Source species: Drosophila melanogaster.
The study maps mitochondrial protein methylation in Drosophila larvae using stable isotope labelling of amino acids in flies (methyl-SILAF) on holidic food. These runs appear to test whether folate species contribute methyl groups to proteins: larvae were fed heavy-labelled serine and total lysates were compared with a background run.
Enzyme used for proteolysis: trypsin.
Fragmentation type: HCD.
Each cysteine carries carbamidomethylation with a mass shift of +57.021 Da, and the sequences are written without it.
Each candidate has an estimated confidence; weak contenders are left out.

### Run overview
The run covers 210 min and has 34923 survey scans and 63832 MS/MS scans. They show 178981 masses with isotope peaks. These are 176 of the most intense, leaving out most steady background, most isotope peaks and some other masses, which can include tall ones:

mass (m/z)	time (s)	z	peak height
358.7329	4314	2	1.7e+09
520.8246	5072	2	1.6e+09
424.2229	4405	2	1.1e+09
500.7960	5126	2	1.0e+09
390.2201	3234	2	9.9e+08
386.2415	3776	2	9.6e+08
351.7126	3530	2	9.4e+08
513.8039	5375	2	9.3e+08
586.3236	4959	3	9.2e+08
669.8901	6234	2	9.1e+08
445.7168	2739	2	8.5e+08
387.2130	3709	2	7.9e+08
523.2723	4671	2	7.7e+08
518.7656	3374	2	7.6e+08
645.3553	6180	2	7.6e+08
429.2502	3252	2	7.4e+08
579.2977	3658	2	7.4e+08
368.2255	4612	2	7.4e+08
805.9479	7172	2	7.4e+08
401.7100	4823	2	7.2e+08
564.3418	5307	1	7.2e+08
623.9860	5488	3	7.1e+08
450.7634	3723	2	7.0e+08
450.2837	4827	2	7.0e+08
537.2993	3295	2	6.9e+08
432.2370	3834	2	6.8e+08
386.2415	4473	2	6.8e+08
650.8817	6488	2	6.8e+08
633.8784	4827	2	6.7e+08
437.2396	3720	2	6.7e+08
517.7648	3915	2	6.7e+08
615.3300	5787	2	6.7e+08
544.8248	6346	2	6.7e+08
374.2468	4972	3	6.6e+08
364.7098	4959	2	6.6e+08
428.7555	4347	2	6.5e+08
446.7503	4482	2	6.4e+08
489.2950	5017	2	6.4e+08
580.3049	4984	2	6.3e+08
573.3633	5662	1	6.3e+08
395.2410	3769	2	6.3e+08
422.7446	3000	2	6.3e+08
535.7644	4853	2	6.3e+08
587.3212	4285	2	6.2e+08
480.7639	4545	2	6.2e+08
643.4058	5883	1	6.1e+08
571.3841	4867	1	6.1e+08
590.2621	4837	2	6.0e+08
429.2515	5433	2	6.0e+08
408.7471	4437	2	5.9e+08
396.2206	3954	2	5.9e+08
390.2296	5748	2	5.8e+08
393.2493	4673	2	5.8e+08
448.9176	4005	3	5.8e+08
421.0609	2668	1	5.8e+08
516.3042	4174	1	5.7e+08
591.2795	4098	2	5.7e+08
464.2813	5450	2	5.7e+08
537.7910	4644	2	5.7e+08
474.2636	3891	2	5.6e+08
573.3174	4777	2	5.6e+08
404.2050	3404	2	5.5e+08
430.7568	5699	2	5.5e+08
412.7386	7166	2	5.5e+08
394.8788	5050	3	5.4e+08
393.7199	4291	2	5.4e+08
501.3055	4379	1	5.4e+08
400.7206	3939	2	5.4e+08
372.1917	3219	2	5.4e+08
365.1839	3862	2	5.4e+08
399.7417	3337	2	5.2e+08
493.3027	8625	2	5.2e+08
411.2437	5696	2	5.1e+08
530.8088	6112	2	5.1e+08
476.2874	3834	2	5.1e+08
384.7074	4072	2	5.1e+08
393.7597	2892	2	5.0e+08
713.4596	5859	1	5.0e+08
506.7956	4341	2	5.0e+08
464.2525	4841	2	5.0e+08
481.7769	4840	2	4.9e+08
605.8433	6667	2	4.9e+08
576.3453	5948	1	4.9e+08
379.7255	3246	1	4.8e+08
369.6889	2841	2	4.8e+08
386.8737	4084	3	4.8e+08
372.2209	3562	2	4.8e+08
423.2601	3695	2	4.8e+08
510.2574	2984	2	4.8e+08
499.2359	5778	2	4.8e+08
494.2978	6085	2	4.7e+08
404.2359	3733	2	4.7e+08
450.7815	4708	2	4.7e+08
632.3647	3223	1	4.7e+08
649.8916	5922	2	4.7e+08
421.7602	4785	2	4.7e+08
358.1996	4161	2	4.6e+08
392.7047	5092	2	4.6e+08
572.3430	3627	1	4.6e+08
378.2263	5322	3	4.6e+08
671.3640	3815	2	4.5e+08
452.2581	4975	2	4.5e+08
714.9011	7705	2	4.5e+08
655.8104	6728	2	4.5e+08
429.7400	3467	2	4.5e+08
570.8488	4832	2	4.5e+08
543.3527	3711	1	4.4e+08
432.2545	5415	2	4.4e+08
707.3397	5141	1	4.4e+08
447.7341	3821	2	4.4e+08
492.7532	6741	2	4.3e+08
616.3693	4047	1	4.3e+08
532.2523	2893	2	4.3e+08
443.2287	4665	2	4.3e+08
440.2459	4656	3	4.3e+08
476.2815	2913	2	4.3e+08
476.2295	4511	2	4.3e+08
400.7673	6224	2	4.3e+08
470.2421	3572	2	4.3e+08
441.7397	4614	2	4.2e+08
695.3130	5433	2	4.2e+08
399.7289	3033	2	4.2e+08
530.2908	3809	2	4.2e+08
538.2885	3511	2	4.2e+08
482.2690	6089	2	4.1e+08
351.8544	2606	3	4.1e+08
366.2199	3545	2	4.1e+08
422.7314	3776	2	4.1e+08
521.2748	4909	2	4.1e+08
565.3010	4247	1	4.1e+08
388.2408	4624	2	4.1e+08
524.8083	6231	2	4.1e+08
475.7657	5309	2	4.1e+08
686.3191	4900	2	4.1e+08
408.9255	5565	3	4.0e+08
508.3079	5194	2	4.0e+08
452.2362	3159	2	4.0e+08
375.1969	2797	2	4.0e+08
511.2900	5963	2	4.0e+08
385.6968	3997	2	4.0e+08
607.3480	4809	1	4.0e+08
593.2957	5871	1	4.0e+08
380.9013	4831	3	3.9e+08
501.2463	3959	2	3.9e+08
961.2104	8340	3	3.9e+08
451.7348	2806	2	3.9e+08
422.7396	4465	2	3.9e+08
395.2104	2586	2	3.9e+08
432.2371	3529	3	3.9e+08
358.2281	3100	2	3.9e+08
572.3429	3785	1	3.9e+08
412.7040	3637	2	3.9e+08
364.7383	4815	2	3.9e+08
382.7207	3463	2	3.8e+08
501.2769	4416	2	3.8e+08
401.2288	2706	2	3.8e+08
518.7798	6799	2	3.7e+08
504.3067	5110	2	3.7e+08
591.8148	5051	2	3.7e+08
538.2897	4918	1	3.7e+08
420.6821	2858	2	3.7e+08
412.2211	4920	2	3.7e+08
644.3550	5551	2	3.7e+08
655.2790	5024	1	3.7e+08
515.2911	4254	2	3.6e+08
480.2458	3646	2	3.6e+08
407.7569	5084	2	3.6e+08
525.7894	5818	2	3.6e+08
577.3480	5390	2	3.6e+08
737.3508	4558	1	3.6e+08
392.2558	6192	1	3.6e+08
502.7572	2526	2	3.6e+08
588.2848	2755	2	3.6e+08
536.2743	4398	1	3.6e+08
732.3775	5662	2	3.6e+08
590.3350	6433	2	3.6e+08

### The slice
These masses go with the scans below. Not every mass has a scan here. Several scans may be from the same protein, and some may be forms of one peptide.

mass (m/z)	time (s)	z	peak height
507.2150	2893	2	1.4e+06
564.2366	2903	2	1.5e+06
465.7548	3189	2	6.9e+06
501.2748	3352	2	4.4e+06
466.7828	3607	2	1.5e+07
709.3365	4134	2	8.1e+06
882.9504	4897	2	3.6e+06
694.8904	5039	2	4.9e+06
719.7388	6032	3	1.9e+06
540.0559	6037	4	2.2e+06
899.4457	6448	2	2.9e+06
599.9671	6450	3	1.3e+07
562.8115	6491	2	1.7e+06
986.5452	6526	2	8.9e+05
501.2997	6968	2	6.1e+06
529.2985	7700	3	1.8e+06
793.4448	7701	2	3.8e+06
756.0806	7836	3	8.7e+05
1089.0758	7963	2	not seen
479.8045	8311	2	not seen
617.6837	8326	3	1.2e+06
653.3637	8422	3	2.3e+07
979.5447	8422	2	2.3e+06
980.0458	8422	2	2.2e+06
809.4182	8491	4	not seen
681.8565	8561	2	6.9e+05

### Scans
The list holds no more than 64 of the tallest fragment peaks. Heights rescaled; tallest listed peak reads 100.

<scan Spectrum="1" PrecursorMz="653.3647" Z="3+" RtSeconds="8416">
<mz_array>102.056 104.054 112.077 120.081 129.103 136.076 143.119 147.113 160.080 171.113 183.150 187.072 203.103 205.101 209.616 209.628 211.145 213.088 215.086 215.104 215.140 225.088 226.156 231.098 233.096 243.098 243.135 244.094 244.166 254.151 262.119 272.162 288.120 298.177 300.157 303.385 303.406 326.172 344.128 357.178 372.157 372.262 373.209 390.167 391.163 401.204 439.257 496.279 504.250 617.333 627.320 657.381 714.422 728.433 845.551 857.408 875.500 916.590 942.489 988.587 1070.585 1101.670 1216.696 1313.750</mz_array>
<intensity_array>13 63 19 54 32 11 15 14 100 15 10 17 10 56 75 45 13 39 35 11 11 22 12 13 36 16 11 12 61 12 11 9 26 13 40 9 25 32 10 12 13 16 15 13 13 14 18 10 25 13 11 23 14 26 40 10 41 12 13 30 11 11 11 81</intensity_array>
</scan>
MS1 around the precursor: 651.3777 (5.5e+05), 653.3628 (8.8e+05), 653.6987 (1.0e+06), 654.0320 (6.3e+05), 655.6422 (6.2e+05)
Suggested sequence: MTEGILPDILFNELKPK (0.99)
Source protein: Peroxisomal multifunctional enzyme type 2 (Mfe2, Q9VXJ0)
Annotated peaks:
147.113: y1
244.166: y2
372.262: y3
728.433: y6
875.500: y7
988.587: y8
1101.670: y9
1216.696: y10
1313.750: y11
657.381: y11++
233.096: b2
857.408: b8
129.103: y1-H2O
226.156: y2-H2O
215.086: b2-H2O
344.128: b3-H2O
627.320: b6-H2O
205.101: a2
288.120: internal TEG
300.157: internal EGI
326.172: internal LPD
357.178: internal NEL
391.163: internal FNE
401.204: internal TEGI
439.257: internal ILPD
504.250: internal LFNE
102.056: imm. E
104.054: imm. M
120.081: imm. F

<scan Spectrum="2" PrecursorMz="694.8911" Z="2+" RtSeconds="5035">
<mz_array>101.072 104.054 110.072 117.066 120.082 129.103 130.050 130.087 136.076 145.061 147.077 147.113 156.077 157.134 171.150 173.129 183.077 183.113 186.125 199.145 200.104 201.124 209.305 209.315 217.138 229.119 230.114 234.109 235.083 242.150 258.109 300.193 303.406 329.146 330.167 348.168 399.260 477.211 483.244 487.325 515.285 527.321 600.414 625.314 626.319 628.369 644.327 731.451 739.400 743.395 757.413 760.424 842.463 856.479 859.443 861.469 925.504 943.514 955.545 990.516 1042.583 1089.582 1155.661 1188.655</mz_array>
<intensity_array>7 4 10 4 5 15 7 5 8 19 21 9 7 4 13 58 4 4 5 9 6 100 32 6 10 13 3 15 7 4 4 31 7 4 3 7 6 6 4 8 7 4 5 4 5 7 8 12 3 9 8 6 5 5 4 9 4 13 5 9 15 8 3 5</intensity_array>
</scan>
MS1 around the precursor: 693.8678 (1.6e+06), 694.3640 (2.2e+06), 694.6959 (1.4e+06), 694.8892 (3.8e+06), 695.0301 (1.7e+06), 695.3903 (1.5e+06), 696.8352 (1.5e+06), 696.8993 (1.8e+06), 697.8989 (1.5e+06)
Suggested sequence: TVVVETGKEVISGA (0.99)
Source protein: Peroxisomal multifunctional enzyme type 2 (Mfe2, Q9VXJ0)
Annotated peaks:
147.077: y2
234.109: y3
760.424: y8
861.469: y9
990.516: y10
1089.582: y11
1188.655: y12
201.124: b2
300.193: b3
399.260: b4
943.514: b9
1042.583: b10
1155.661: b11
743.395: y8-NH3
183.113: b2-H2O
925.504: b9-H2O
173.129: a2
117.066: internal SG-CO
145.061: internal SG
171.150: internal VV-CO
186.125: internal GK
199.145: internal VV
229.119: internal VE
330.167: internal VET

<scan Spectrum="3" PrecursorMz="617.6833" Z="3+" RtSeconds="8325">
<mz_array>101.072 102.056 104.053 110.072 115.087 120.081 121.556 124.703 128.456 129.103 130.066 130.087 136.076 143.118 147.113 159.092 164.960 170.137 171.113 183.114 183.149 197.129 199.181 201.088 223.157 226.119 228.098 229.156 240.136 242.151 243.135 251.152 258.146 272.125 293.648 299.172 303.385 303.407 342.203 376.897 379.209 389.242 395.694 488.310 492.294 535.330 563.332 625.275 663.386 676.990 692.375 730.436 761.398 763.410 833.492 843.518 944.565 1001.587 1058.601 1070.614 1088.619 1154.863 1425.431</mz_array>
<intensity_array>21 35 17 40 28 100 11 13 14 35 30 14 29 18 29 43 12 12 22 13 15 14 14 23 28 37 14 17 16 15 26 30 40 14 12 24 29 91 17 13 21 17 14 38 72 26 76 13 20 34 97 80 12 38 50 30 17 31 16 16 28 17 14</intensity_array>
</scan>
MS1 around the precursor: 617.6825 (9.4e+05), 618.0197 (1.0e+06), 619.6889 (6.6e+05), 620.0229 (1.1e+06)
Suggested sequence: HLGAIAEASGTLLEVLEK (0.99)
Source protein: Peroxisomal multifunctional enzyme type 2 (Mfe2, Q9VXJ0)
Annotated peaks:
147.113: y1
389.242: y3
488.310: y4
730.436: y6
843.518: y7
944.565: y8
1001.587: y9
1088.619: y10
251.152: b2
379.209: b4
492.294: b5
563.332: b6
692.375: b7
763.410: b8
129.103: y1-H2O
130.087: y1-NH3
258.146: y2-H2O
130.066: y2-NH3++
1070.614: y10-H2O
223.157: a2
143.118: internal LG-CO
171.113: internal LG
201.088: internal AE
242.151: internal LGA
243.135: internal LE
272.125: internal AEA
342.203: internal LEV
102.056: imm. E
110.072: imm. H

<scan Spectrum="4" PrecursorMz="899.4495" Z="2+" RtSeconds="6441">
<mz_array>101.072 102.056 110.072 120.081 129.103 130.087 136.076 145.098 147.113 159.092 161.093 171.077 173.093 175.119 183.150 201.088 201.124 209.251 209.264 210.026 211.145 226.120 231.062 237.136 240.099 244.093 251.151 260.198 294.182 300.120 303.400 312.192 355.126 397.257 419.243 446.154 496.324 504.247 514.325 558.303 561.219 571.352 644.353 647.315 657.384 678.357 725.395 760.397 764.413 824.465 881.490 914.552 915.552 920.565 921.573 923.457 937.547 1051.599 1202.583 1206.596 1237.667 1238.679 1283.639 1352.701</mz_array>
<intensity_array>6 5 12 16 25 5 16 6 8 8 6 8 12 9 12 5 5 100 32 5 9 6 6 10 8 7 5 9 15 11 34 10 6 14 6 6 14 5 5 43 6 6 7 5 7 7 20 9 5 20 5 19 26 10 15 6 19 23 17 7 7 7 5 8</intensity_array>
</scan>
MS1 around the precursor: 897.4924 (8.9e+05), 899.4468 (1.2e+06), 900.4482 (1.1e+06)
Suggested sequence: TSEQDWNLVNDVHLK (0.99)
Source protein: Peroxisomal multifunctional enzyme type 2 (Mfe2, Q9VXJ0)
Annotated peaks:
147.113: y1
260.198: y2
397.257: y3
496.324: y4
725.395: y6
824.465: y7
937.547: y8
1051.599: y9
1237.667: y10
1352.701: y11
561.219: b5
129.103: y1-H2O
130.087: y1-NH3
171.077: b2-H2O
300.120: b3-H2O
161.093: a2
101.072: imm. Q
102.056: imm. E
110.072: imm. H
159.092: imm. W
1238.679: y10 isotope

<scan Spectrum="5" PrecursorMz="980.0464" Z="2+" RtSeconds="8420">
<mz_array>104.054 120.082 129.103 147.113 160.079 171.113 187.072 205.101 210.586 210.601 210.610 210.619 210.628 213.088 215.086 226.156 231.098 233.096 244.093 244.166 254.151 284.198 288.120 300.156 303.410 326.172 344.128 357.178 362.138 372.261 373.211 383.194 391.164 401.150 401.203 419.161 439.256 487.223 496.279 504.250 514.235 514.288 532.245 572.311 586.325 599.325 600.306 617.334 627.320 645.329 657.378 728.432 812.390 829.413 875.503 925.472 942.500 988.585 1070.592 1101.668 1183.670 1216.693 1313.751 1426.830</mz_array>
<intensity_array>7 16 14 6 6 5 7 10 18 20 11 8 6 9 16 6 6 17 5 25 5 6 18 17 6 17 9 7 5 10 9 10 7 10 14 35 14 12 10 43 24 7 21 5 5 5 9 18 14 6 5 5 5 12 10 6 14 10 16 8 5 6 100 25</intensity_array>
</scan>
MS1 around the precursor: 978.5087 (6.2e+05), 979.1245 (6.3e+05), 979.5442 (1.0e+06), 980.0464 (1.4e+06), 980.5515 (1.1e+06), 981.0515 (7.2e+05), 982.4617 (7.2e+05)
Suggested sequence: MTEGILPDILFNELKPK selected as M+1 (0.99)
Source protein: Peroxisomal multifunctional enzyme type 2 (Mfe2, Q9VXJ0)
Annotated peaks:
147.113: y1
244.166: y2
372.261: y3
728.432: y6
875.503: y7
988.585: y8
1101.668: y9
1216.693: y10
1313.751: y11
657.378: y11++
1426.830: y12
233.096: b2
362.138: b3
419.161: b4
532.245: b5
645.329: b6
129.103: y1-H2O
226.156: y2-H2O
215.086: b2-H2O
344.128: b3-H2O
401.150: b4-H2O
514.235: b5-H2O
627.320: b6-H2O
205.101: a2
391.164: a4
504.250: a5
617.334: a6
171.113: internal GI
187.072: internal EG
213.088: internal PD
231.098: internal TE
244.093: internal NE
284.198: internal GIL
288.120: internal TEG
300.156: internal EGI
326.172: internal LPD
357.178: internal NEL
401.203: internal TEGI
439.256: internal ILPD
586.325: internal PDILF
104.054: imm. M
120.082: imm. F

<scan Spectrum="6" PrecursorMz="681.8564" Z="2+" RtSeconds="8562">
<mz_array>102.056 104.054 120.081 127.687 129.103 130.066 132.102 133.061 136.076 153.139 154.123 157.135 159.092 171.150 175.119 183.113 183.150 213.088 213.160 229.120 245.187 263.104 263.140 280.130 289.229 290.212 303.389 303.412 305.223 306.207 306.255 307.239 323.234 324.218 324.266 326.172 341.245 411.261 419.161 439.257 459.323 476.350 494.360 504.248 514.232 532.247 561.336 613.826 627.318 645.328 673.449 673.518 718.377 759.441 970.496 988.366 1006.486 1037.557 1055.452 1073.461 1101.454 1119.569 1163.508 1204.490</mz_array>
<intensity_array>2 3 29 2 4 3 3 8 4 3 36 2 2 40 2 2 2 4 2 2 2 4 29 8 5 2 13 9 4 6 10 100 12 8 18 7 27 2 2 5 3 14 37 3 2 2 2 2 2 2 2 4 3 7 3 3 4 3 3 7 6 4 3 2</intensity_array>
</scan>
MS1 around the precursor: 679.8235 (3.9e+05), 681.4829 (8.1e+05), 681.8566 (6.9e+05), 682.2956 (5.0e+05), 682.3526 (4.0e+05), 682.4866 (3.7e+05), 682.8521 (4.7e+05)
Against scan 1, this peptide measures about 595.37 Da lighter. Moved by the same mass: that scan's y6 to 133.061 (y1 here), y7 to 280.130 (y2 here), y11 to 718.377 (y6 here).
Suggested sequence: MTEGILPDILFN (0.85)
Source protein: Peroxisomal multifunctional enzyme type 2 (Mfe2, Q9VXJ0)
Annotated peaks:
133.061: y1
280.130: y2
718.377: y6
419.161: b4
532.247: b5
645.328: b6
970.496: b9
263.104: y2-NH3
514.232: b5-H2O
627.318: b6-H2O
504.248: a5
102.056: imm. E
104.054: imm. M
120.081: imm. F

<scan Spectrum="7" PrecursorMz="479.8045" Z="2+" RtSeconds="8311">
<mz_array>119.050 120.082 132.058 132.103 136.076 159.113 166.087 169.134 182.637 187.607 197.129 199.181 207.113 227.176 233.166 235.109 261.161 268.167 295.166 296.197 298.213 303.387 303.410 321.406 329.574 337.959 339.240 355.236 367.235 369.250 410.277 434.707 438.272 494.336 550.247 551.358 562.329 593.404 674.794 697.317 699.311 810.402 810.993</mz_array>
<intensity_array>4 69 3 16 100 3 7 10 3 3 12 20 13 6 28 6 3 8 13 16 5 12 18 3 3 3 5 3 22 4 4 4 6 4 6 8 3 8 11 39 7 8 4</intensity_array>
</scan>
Suggested sequence: LIAPVVAYL (0.85)
Source protein: Peroxisomal multifunctional enzyme type 2 (Mfe2, Q9VXJ0)
Annotated peaks:
132.103: y1
295.166: y2
227.176: b2
298.213: b3
494.336: b5
593.404: b6
199.181: a2
268.167: internal APV
296.197: internal PVV
367.235: internal APVV
136.076: imm. Y

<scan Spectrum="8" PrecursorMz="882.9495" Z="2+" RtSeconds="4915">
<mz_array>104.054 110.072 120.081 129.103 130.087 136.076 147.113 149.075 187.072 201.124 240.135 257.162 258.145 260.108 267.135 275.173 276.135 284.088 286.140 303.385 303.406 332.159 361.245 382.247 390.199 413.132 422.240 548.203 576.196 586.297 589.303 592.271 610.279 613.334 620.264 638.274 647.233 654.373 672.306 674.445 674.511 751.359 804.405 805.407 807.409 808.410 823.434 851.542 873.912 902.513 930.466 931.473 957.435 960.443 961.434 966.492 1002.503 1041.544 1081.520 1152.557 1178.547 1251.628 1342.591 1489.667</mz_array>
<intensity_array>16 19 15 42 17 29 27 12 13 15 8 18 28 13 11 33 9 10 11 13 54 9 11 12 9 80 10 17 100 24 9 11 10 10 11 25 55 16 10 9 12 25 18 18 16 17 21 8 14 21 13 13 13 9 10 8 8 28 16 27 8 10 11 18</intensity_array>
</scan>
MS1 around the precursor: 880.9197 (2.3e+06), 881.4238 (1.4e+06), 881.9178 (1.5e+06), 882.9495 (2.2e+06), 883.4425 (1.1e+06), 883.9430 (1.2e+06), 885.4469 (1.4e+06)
Suggested sequence: KAGGEAVADYNSVIDGAK (0.90)
Source protein: Peroxisomal multifunctional enzyme type 2 (Mfe2, Q9VXJ0)
Annotated peaks:
147.113: y1
275.173: y3
390.199: y4
966.492: y9
1081.520: y10
1152.557: y11
1251.628: y12
257.162: b3
613.334: b7
129.103: y1-H2O
130.087: y1-NH3
201.124: y2-NH3
258.145: y3-NH3
240.135: b3-NH3
286.140: internal VAD
136.076: imm. Y

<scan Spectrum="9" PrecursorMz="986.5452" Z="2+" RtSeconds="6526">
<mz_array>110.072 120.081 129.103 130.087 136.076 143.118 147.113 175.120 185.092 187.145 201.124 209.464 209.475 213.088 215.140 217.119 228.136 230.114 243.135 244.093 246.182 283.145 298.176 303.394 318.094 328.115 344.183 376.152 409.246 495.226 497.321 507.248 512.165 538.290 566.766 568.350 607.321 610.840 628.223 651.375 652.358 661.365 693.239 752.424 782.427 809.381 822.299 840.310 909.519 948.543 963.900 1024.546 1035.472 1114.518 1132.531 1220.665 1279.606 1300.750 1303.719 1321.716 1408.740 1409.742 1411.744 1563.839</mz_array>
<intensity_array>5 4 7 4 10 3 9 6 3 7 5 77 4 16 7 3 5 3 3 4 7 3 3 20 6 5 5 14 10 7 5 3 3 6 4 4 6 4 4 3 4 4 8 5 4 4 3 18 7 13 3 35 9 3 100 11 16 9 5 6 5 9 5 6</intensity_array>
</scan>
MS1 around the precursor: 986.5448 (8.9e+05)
Suggested sequence: GAVLRPSLDDPVTIEYVK (0.99)
Source protein: Peroxisomal multifunctional enzyme type 2 (Mfe2, Q9VXJ0)
Annotated peaks:
147.113: y1
246.182: y2
409.246: y3
538.290: y4
651.375: y5
752.424: y6
948.543: y8
228.136: b3
497.321: b5
909.519: b9
1024.546: b10
1220.665: b12
610.840: b12++
1321.716: b13
661.365: b13++
1563.839: b15
782.427: b15++
129.103: y1-H2O
130.087: y1-NH3
652.358: b13-H2O++
298.176: internal PSL
328.115: internal DDP
344.183: internal TIE
507.248: internal TIEY
136.076: imm. Y

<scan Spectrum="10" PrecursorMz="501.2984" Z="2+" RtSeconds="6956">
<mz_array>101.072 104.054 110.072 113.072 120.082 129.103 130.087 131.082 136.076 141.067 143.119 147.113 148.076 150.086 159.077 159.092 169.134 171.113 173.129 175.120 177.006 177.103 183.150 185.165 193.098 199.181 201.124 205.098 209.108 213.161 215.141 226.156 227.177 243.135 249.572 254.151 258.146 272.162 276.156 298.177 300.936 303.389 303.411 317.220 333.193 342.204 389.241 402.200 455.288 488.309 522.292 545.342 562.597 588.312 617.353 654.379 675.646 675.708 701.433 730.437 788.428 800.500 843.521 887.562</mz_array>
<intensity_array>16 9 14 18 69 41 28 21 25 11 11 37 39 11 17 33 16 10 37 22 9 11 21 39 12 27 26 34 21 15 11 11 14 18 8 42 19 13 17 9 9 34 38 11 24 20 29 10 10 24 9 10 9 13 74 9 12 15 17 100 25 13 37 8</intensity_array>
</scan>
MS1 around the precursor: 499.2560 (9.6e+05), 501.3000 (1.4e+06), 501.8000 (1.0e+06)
Compared with scan 3, this peptide measures about 849.45 Da lighter. The peaks in common include scan 3's y1, y3, y4, y6 and y7.
Suggested sequence: GTLLEVLEK (0.99)
Source protein: Peroxisomal multifunctional enzyme type 2 (Mfe2, Q9VXJ0)
Annotated peaks:
147.113: y1
276.156: y2
389.241: y3
488.309: y4
617.353: y5
730.437: y6
843.521: y7
159.077: b2
272.162: b3
129.103: y1-H2O
130.087: y1-NH3
258.146: y2-H2O
141.067: b2-H2O
254.151: b3-H2O
131.082: a2
342.204: internal LEV
455.288: internal LLEV

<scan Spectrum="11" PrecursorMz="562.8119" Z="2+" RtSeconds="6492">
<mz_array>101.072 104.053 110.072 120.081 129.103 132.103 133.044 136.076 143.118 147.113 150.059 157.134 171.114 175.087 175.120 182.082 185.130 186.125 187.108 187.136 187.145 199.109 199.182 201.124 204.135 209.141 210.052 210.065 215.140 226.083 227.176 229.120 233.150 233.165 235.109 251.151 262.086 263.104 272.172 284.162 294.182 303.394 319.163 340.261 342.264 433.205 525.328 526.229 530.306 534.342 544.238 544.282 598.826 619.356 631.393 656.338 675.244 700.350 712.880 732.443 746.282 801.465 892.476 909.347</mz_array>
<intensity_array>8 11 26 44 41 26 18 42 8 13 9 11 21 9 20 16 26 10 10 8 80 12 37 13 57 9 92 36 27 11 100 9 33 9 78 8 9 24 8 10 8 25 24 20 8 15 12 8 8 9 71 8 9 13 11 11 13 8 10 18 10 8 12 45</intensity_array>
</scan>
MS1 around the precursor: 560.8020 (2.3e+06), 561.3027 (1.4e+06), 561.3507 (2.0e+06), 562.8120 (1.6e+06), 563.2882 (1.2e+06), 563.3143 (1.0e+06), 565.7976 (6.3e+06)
Suggested sequence: TPILHGLCTL (0.90)
Source protein: Peroxisomal multifunctional enzyme type 2 (Mfe2, Q9VXJ0)
Annotated peaks:
132.103: y1
233.150: y2
700.350: y6
199.109: b2
619.356: b6
732.443: b7
892.476: b8
215.140: y2-H2O
294.182: b3-H2O
171.114: a2
110.072: imm. H
133.044: imm. C(cam)

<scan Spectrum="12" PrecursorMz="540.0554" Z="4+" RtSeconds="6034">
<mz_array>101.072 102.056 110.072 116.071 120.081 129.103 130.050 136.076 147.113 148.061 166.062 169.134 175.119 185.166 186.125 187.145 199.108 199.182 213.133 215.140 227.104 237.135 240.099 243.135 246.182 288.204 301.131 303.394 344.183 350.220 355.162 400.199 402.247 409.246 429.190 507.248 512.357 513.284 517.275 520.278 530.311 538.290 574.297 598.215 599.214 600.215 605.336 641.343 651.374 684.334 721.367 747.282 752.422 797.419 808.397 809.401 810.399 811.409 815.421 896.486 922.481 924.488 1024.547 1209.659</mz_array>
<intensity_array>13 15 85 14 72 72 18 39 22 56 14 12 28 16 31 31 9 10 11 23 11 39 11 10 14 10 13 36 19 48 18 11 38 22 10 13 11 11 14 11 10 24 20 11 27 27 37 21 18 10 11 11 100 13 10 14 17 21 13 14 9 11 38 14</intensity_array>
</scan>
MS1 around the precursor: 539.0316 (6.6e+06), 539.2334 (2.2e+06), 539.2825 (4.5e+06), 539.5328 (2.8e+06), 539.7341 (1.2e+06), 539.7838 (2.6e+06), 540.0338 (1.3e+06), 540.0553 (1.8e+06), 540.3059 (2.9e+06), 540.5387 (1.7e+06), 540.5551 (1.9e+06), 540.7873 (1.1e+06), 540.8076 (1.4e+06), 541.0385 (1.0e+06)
Compared with scan 9, the neutral mass is about 185.12 Da heavier. Recurring here: scan 9's y1, y2, y3, y4, y5 and y6. Shifted by that mass: that scan's b10 to 1209.659 (b12 here).
Suggested sequence: GKGAVLRPSLDDPVTIEYVK (0.90)
Source protein: Peroxisomal multifunctional enzyme type 2 (Mfe2, Q9VXJ0)
Annotated peaks:
147.113: y1
246.182: y2
409.246: y3
538.290: y4
651.374: y5
752.422: y6
186.125: b2
1209.659: b12
605.336: b12++
129.103: y1-H2O
520.278: y4-H2O
344.183: internal TIE
507.248: internal TIEY
102.056: imm. E
136.076: imm. Y

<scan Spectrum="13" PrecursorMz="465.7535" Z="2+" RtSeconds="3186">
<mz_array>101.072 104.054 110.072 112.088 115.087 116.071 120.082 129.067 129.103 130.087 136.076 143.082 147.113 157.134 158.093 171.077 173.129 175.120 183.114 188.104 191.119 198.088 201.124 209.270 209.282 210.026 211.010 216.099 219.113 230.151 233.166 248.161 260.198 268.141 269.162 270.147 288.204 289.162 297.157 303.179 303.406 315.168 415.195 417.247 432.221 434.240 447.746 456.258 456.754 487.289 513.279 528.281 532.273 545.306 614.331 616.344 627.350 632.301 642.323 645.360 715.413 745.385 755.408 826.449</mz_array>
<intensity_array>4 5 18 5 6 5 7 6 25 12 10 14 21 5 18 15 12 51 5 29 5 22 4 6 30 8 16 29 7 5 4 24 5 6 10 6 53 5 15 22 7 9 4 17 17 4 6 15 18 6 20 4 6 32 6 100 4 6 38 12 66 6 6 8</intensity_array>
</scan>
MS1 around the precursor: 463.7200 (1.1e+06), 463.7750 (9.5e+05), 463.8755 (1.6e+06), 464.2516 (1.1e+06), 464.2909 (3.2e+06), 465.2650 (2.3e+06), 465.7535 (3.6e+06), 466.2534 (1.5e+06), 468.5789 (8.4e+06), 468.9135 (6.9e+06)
Suggested sequence: NTVAIEGAR (0.99)
Source protein: Peroxisomal multifunctional enzyme type 2 (Mfe2, Q9VXJ0)
Annotated peaks:
175.120: y1
303.179: y3
432.221: y4
545.306: y5
616.344: y6
715.413: y7
216.099: b2
315.168: b3
158.093: y1-NH3
415.195: y4-NH3
528.281: y5-NH3
198.088: b2-H2O
297.157: b3-H2O
188.104: a2
456.754: parent-H2O++
101.072: internal GA-CO
129.067: internal GA
173.129: internal TV-CO
183.114: internal TV-H2O
201.124: internal TV
112.088: imm. R-NH3

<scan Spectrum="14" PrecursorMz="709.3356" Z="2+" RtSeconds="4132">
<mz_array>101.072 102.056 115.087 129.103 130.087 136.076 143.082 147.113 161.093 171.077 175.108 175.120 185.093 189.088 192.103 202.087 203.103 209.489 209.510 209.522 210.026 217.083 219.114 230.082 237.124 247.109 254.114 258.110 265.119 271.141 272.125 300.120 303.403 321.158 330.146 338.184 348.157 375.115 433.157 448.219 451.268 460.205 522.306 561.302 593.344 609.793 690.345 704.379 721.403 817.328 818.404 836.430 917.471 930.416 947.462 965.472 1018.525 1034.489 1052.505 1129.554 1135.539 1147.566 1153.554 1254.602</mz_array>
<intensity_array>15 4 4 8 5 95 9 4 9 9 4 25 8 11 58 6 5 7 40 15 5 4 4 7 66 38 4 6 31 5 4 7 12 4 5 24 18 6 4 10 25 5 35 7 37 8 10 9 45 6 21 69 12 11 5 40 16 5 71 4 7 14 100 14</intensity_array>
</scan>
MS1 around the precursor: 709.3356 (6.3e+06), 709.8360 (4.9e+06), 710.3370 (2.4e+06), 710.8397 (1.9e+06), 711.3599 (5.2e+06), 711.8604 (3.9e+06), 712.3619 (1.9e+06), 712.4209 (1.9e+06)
Suggested sequence: YTTSEDQAALYR (0.99)
Source protein: Peroxisomal multifunctional enzyme type 2 (Mfe2, Q9VXJ0)
Annotated peaks:
175.120: y1
338.184: y2
451.268: y3
522.306: y4
593.344: y5
721.403: y6
836.430: y7
965.472: y8
1052.505: y9
1153.554: y10
1254.602: y11
265.119: b2
321.158: y2-NH3
704.379: y6-NH3
947.462: y8-H2O
1034.489: y9-H2O
1135.539: y10-H2O
247.109: b2-H2O
348.157: b3-H2O
237.124: a2
115.087: internal AA-CO
143.082: internal AA
161.093: internal TS-CO
171.077: internal TS-H2O
175.108: internal TT-CO
185.093: internal TT-H2O
189.088: internal TS
203.103: internal TT
217.083: internal SE
271.141: internal QAA
433.157: internal TSED
101.072: imm. Q
102.056: imm. E
136.076: imm. Y

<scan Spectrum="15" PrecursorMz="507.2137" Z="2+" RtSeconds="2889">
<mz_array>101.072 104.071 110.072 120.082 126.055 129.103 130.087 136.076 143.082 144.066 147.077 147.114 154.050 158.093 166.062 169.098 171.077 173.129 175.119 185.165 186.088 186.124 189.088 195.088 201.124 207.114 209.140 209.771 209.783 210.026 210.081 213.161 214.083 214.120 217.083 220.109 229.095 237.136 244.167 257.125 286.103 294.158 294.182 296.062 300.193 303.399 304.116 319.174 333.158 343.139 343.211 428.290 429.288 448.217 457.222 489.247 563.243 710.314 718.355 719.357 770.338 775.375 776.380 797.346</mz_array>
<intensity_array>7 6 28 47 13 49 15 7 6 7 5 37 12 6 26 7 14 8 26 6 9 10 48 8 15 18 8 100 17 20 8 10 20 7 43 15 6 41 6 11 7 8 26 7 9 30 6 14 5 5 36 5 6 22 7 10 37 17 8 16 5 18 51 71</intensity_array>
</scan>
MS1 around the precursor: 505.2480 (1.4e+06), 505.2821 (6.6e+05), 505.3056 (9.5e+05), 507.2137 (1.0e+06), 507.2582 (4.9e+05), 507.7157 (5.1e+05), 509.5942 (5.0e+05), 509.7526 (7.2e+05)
Suggested sequence: SESFDESGR (0.99)
Source protein: Peroxisomal multifunctional enzyme type 2 (Mfe2, Q9VXJ0)
Annotated peaks:
175.119: y1
319.174: y3
448.217: y4
563.243: y5
710.314: y6
797.346: y7
217.083: b2
304.116: b3
158.093: y1-NH3
286.103: b3-H2O
189.088: a2
120.082: imm. F

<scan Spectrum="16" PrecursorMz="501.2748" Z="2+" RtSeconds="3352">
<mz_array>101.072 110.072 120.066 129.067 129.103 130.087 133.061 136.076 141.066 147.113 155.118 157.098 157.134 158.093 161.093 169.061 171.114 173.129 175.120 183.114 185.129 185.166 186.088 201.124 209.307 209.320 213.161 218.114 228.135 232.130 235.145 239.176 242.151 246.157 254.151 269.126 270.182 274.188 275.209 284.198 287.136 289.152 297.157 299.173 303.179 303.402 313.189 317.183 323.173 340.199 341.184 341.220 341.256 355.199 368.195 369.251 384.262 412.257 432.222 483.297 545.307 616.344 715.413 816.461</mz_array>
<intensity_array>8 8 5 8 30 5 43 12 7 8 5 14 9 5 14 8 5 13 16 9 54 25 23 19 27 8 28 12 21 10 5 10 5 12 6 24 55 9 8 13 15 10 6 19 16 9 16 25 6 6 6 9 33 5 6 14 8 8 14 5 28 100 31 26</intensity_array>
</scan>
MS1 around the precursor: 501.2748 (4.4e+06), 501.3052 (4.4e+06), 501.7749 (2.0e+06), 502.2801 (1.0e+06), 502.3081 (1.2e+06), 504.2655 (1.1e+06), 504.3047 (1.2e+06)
Against scan 13, the neutral mass is about 71.04 Da heavier. The peaks in common include that scan's y1, y3, y4, y5, y6 and y7. Moved by the same mass: scan 13's b2 to 287.136 (b3 here).
Suggested sequence: ANTVAIEGAR (0.99)
Source protein: Peroxisomal multifunctional enzyme type 2 (Mfe2, Q9VXJ0)
Annotated peaks:
175.120: y1
246.157: y2
303.179: y3
432.222: y4
545.307: y5
616.344: y6
715.413: y7
816.461: y8
186.088: b2
287.136: b3
169.061: b2-NH3
269.126: b3-H2O
368.195: b4-H2O
158.093: a2
284.198: internal VAI

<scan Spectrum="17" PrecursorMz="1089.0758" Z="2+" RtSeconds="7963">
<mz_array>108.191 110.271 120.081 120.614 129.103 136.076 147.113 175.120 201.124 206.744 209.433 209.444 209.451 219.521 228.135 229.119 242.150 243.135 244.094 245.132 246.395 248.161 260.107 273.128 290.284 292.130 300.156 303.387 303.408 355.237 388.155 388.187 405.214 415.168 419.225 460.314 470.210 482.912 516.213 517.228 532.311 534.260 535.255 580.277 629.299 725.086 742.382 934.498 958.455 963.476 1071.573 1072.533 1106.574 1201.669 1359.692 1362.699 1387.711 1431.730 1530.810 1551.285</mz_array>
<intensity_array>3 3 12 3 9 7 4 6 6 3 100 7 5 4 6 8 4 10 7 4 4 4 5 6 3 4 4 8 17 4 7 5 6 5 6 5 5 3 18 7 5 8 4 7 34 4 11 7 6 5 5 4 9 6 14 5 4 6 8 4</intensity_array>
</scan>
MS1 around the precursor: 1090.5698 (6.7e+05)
Suggested sequence: QYLEIVDDLPTSGTLLTNGK (0.90)
Source protein: Peroxisomal multifunctional enzyme type 2 (Mfe2, Q9VXJ0)
Annotated peaks:
147.113: y1
419.225: y4
532.311: y5
1201.669: y12
1431.730: y14
1530.810: y15
292.130: b2
405.214: b3
534.260: b4
129.103: y1-H2O
1071.573: y11-NH3
934.498: y18-H2O++
388.187: b3-NH3
517.228: b4-NH3
958.455: b8-H2O
1072.533: b9-NH3
136.076: imm. Y

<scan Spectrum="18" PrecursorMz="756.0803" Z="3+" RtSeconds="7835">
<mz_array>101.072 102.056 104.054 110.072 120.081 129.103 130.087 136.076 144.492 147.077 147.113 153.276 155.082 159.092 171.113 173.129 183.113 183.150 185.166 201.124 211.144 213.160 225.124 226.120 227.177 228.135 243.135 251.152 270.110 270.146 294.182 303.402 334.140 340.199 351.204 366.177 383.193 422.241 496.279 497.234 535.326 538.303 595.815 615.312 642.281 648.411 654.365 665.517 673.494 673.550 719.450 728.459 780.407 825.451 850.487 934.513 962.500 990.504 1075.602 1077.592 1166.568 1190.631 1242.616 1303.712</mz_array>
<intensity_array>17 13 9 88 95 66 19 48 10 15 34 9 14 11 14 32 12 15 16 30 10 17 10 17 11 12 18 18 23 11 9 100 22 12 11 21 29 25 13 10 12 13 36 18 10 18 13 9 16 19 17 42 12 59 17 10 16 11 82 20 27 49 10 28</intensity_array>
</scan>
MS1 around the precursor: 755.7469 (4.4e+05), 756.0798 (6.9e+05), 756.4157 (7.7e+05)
Suggested sequence: LSGDKNPLHIDPQMALLAGFK selected as M+1 (0.99)
Source protein: Peroxisomal multifunctional enzyme type 2 (Mfe2, Q9VXJ0)
Annotated peaks:
147.113: y1
294.182: y2
351.204: y3
422.241: y4
535.326: y5
648.411: y6
719.450: y7
850.487: y8
1303.712: y12
201.124: b2
615.312: b6
825.451: b8
1075.602: b10
538.303: b10++
1190.631: b11
595.815: b11++
129.103: y1-H2O
130.087: y1-NH3
183.113: b2-H2O
173.129: a2
183.150: internal PL-CO
211.144: internal PL
226.120: internal PQ
227.177: internal LL
251.152: internal LH
340.199: internal KNP
366.177: internal HID
654.365: internal PQMALL
101.072: imm. Q
104.054: imm. M
110.072: imm. H
120.081: imm. F

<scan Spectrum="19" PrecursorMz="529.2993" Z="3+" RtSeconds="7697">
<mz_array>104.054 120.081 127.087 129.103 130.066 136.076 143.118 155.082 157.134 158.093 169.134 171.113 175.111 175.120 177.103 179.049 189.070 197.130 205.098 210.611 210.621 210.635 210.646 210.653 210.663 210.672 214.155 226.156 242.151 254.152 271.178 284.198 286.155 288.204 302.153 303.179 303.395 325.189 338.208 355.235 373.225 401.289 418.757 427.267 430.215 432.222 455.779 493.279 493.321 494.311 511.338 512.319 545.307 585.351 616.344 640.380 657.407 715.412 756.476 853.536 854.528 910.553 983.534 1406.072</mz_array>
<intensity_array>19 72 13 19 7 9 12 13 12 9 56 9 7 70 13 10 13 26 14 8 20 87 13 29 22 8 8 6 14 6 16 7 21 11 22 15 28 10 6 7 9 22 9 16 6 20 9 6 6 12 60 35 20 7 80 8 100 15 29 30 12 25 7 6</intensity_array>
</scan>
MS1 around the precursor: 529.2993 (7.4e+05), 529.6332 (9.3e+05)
Against scan 16, the neutral mass is about 584.34 Da heavier. Shared peaks include that scan's y1, y3, y4, y5, y6 and y7.
Suggested sequence: MGLIGLANTVAIEGAR (0.99)
Source protein: Peroxisomal multifunctional enzyme type 2 (Mfe2, Q9VXJ0)
Annotated peaks:
175.120: y1
303.179: y3
432.222: y4
545.307: y5
616.344: y6
715.412: y7
189.070: b2
302.153: b3
585.351: b6
158.093: y1-NH3
286.155: y3-NH3
983.534: y10-H2O
242.151: internal GLA
284.198: internal GLI
355.235: internal IGLA
104.054: imm. M

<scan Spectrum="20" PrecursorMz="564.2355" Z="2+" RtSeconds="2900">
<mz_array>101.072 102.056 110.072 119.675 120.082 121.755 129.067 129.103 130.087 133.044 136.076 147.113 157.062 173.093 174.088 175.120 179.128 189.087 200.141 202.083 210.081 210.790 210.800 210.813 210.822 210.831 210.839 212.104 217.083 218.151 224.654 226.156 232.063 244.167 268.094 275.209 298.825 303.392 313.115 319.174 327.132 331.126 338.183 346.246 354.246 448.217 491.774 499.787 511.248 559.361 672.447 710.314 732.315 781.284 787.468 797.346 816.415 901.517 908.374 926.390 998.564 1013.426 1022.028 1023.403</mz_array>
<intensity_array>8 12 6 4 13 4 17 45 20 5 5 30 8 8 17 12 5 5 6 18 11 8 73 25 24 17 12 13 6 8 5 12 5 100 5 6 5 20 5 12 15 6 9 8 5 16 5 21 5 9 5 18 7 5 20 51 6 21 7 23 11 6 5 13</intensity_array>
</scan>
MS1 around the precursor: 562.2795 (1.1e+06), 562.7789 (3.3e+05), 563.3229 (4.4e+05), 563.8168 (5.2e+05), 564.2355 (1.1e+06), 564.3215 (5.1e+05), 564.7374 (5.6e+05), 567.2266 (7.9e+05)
Compared with scan 15, this peptide measures about 114.04 Da heavier. Shared peaks include scan 15's y1, y3, y4, y6 and y7. Shifted by that mass: scan 15's b2 to 331.126 (b3 here).
Suggested sequence: NSESFDESGR (0.99)
Source protein: Peroxisomal multifunctional enzyme type 2 (Mfe2, Q9VXJ0)
Annotated peaks:
175.120: y1
319.174: y3
448.217: y4
710.314: y6
797.346: y7
926.390: y8
1013.426: y9
202.083: b2
331.126: b3
908.374: y8-H2O
313.115: b3-H2O
174.088: a2
102.056: imm. E
120.082: imm. F

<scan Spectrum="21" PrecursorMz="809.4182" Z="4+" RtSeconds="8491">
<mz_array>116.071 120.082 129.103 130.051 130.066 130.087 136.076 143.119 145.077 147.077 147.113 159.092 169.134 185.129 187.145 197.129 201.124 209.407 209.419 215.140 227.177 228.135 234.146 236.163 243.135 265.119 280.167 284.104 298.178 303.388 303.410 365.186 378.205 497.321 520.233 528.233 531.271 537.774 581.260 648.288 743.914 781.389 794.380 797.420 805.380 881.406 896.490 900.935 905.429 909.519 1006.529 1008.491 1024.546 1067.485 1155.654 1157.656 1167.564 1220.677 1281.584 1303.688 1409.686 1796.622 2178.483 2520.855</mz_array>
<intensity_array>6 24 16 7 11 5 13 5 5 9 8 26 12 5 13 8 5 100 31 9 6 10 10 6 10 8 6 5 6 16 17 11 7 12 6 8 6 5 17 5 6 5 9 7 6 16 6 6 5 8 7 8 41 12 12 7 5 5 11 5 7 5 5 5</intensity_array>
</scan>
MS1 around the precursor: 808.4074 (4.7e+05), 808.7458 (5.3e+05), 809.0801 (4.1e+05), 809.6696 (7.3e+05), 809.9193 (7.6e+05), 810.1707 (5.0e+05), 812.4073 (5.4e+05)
Relative to scan 9, this peptide measures about 1262.57 Da heavier. Recurring here: scan 9's b3, b5, b9, b10, b12 and y1.
Suggested sequence: GAVLRPSLDDPVTIEYVKDVWSNVTDMSK (0.99)
Source protein: Peroxisomal multifunctional enzyme type 2 (Mfe2, Q9VXJ0)
Annotated peaks:
147.113: y1
234.146: y2
365.186: y3
581.260: y5
794.380: y7
881.406: y8
1067.485: y9
1281.584: y11
1409.686: y12
900.935: y15++
228.135: b3
497.321: b5
909.519: b9
1024.546: b10
1220.677: b12
129.103: y1-H2O
130.087: y1-NH3
1006.529: b10-H2O
280.167: internal PSL-H2O
298.178: internal PSL
528.233: internal PSLDD
136.076: imm. Y
159.092: imm. W

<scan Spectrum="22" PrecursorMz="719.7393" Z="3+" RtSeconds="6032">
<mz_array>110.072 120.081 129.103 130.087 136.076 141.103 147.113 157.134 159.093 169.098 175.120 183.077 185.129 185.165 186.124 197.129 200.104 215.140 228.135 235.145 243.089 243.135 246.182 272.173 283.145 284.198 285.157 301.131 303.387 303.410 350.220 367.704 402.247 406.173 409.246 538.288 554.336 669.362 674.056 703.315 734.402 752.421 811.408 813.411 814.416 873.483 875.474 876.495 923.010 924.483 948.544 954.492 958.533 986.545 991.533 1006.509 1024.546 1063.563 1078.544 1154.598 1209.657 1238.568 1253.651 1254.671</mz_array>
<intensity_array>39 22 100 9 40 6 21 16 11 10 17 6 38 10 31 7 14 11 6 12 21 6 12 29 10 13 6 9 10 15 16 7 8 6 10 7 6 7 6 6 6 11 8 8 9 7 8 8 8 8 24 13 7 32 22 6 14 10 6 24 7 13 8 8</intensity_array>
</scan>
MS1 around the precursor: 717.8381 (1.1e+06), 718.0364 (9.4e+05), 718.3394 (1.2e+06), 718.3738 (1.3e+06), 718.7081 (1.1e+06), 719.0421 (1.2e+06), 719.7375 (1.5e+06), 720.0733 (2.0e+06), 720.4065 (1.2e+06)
The same neutral mass as scan 12, at another charge and at about the same time. The peaks in common include that scan's b2, b12, y1, y2, y3, y4 and y6.
Suggested sequence: GKGAVLRPSLDDPVTIEYVK (0.90)
Source protein: Peroxisomal multifunctional enzyme type 2 (Mfe2, Q9VXJ0)
Annotated peaks:
147.113: y1
246.182: y2
409.246: y3
538.288: y4
752.421: y6
948.544: y8
1063.563: y9
986.545: y18++
186.124: b2
1209.657: b12
129.103: y1-H2O
130.087: y1-NH3
169.098: b2-NH3
228.135: internal GAV
284.198: internal AVL
136.076: imm. Y

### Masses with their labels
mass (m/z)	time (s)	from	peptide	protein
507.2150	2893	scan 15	SESFDESGR	Mfe2
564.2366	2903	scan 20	NSESFDESGR	Mfe2
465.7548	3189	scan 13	NTVAIEGAR	Mfe2
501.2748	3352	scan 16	ANTVAIEGAR	Mfe2
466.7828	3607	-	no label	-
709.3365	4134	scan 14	YTTSEDQAALYR	Mfe2
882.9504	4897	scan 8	KAGGEAVADYNSVIDGAK	Mfe2
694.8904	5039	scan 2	TVVVETGKEVISGA	Mfe2
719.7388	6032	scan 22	GKGAVLRPSLDDPVTIEYVK	Mfe2
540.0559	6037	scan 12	GKGAVLRPSLDDPVTIEYVK	Mfe2
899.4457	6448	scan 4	TSEQDWNLVNDVHLK	Mfe2
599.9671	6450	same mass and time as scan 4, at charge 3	TSEQDWNLVNDVHLK	Mfe2
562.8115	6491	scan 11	TPILHGLCTL	Mfe2
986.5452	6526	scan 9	GAVLRPSLDDPVTIEYVK	Mfe2
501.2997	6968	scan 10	GTLLEVLEK	Mfe2
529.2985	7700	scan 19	MGLIGLANTVAIEGAR	Mfe2
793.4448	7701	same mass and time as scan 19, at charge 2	MGLIGLANTVAIEGAR	Mfe2
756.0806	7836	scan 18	LSGDKNPLHIDPQMALLAGFK selected as M+1	Mfe2
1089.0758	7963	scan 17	QYLEIVDDLPTSGTLLTNGK	Mfe2
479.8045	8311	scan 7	LIAPVVAYL	Mfe2
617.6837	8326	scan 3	HLGAIAEASGTLLEVLEK	Mfe2
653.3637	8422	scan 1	MTEGILPDILFNELKPK	Mfe2
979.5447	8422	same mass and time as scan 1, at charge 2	MTEGILPDILFNELKPK	Mfe2
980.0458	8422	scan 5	MTEGILPDILFNELKPK selected as M+1	Mfe2
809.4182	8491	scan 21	GAVLRPSLDDPVTIEYVKDVWSNVTDMSK	Mfe2
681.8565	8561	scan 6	MTEGILPDILFN	Mfe2

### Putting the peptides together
- Scans 1, 2, 3, 4, 5, 6, 7, 8, 9, 10, 11, 12, 13, 14, 15, 16, 17, 18, 19, 20, 21 and 22: 20 peptides of Peroxisomal multifunctional enzyme type 2 (Mfe2, Q9VXJ0). These scans cover residues 67-84, 114-128, 172-187, 203-228, 255-285, 288-305, 393-412, 428-437, 481-523 and 574-587 of its 598 residues.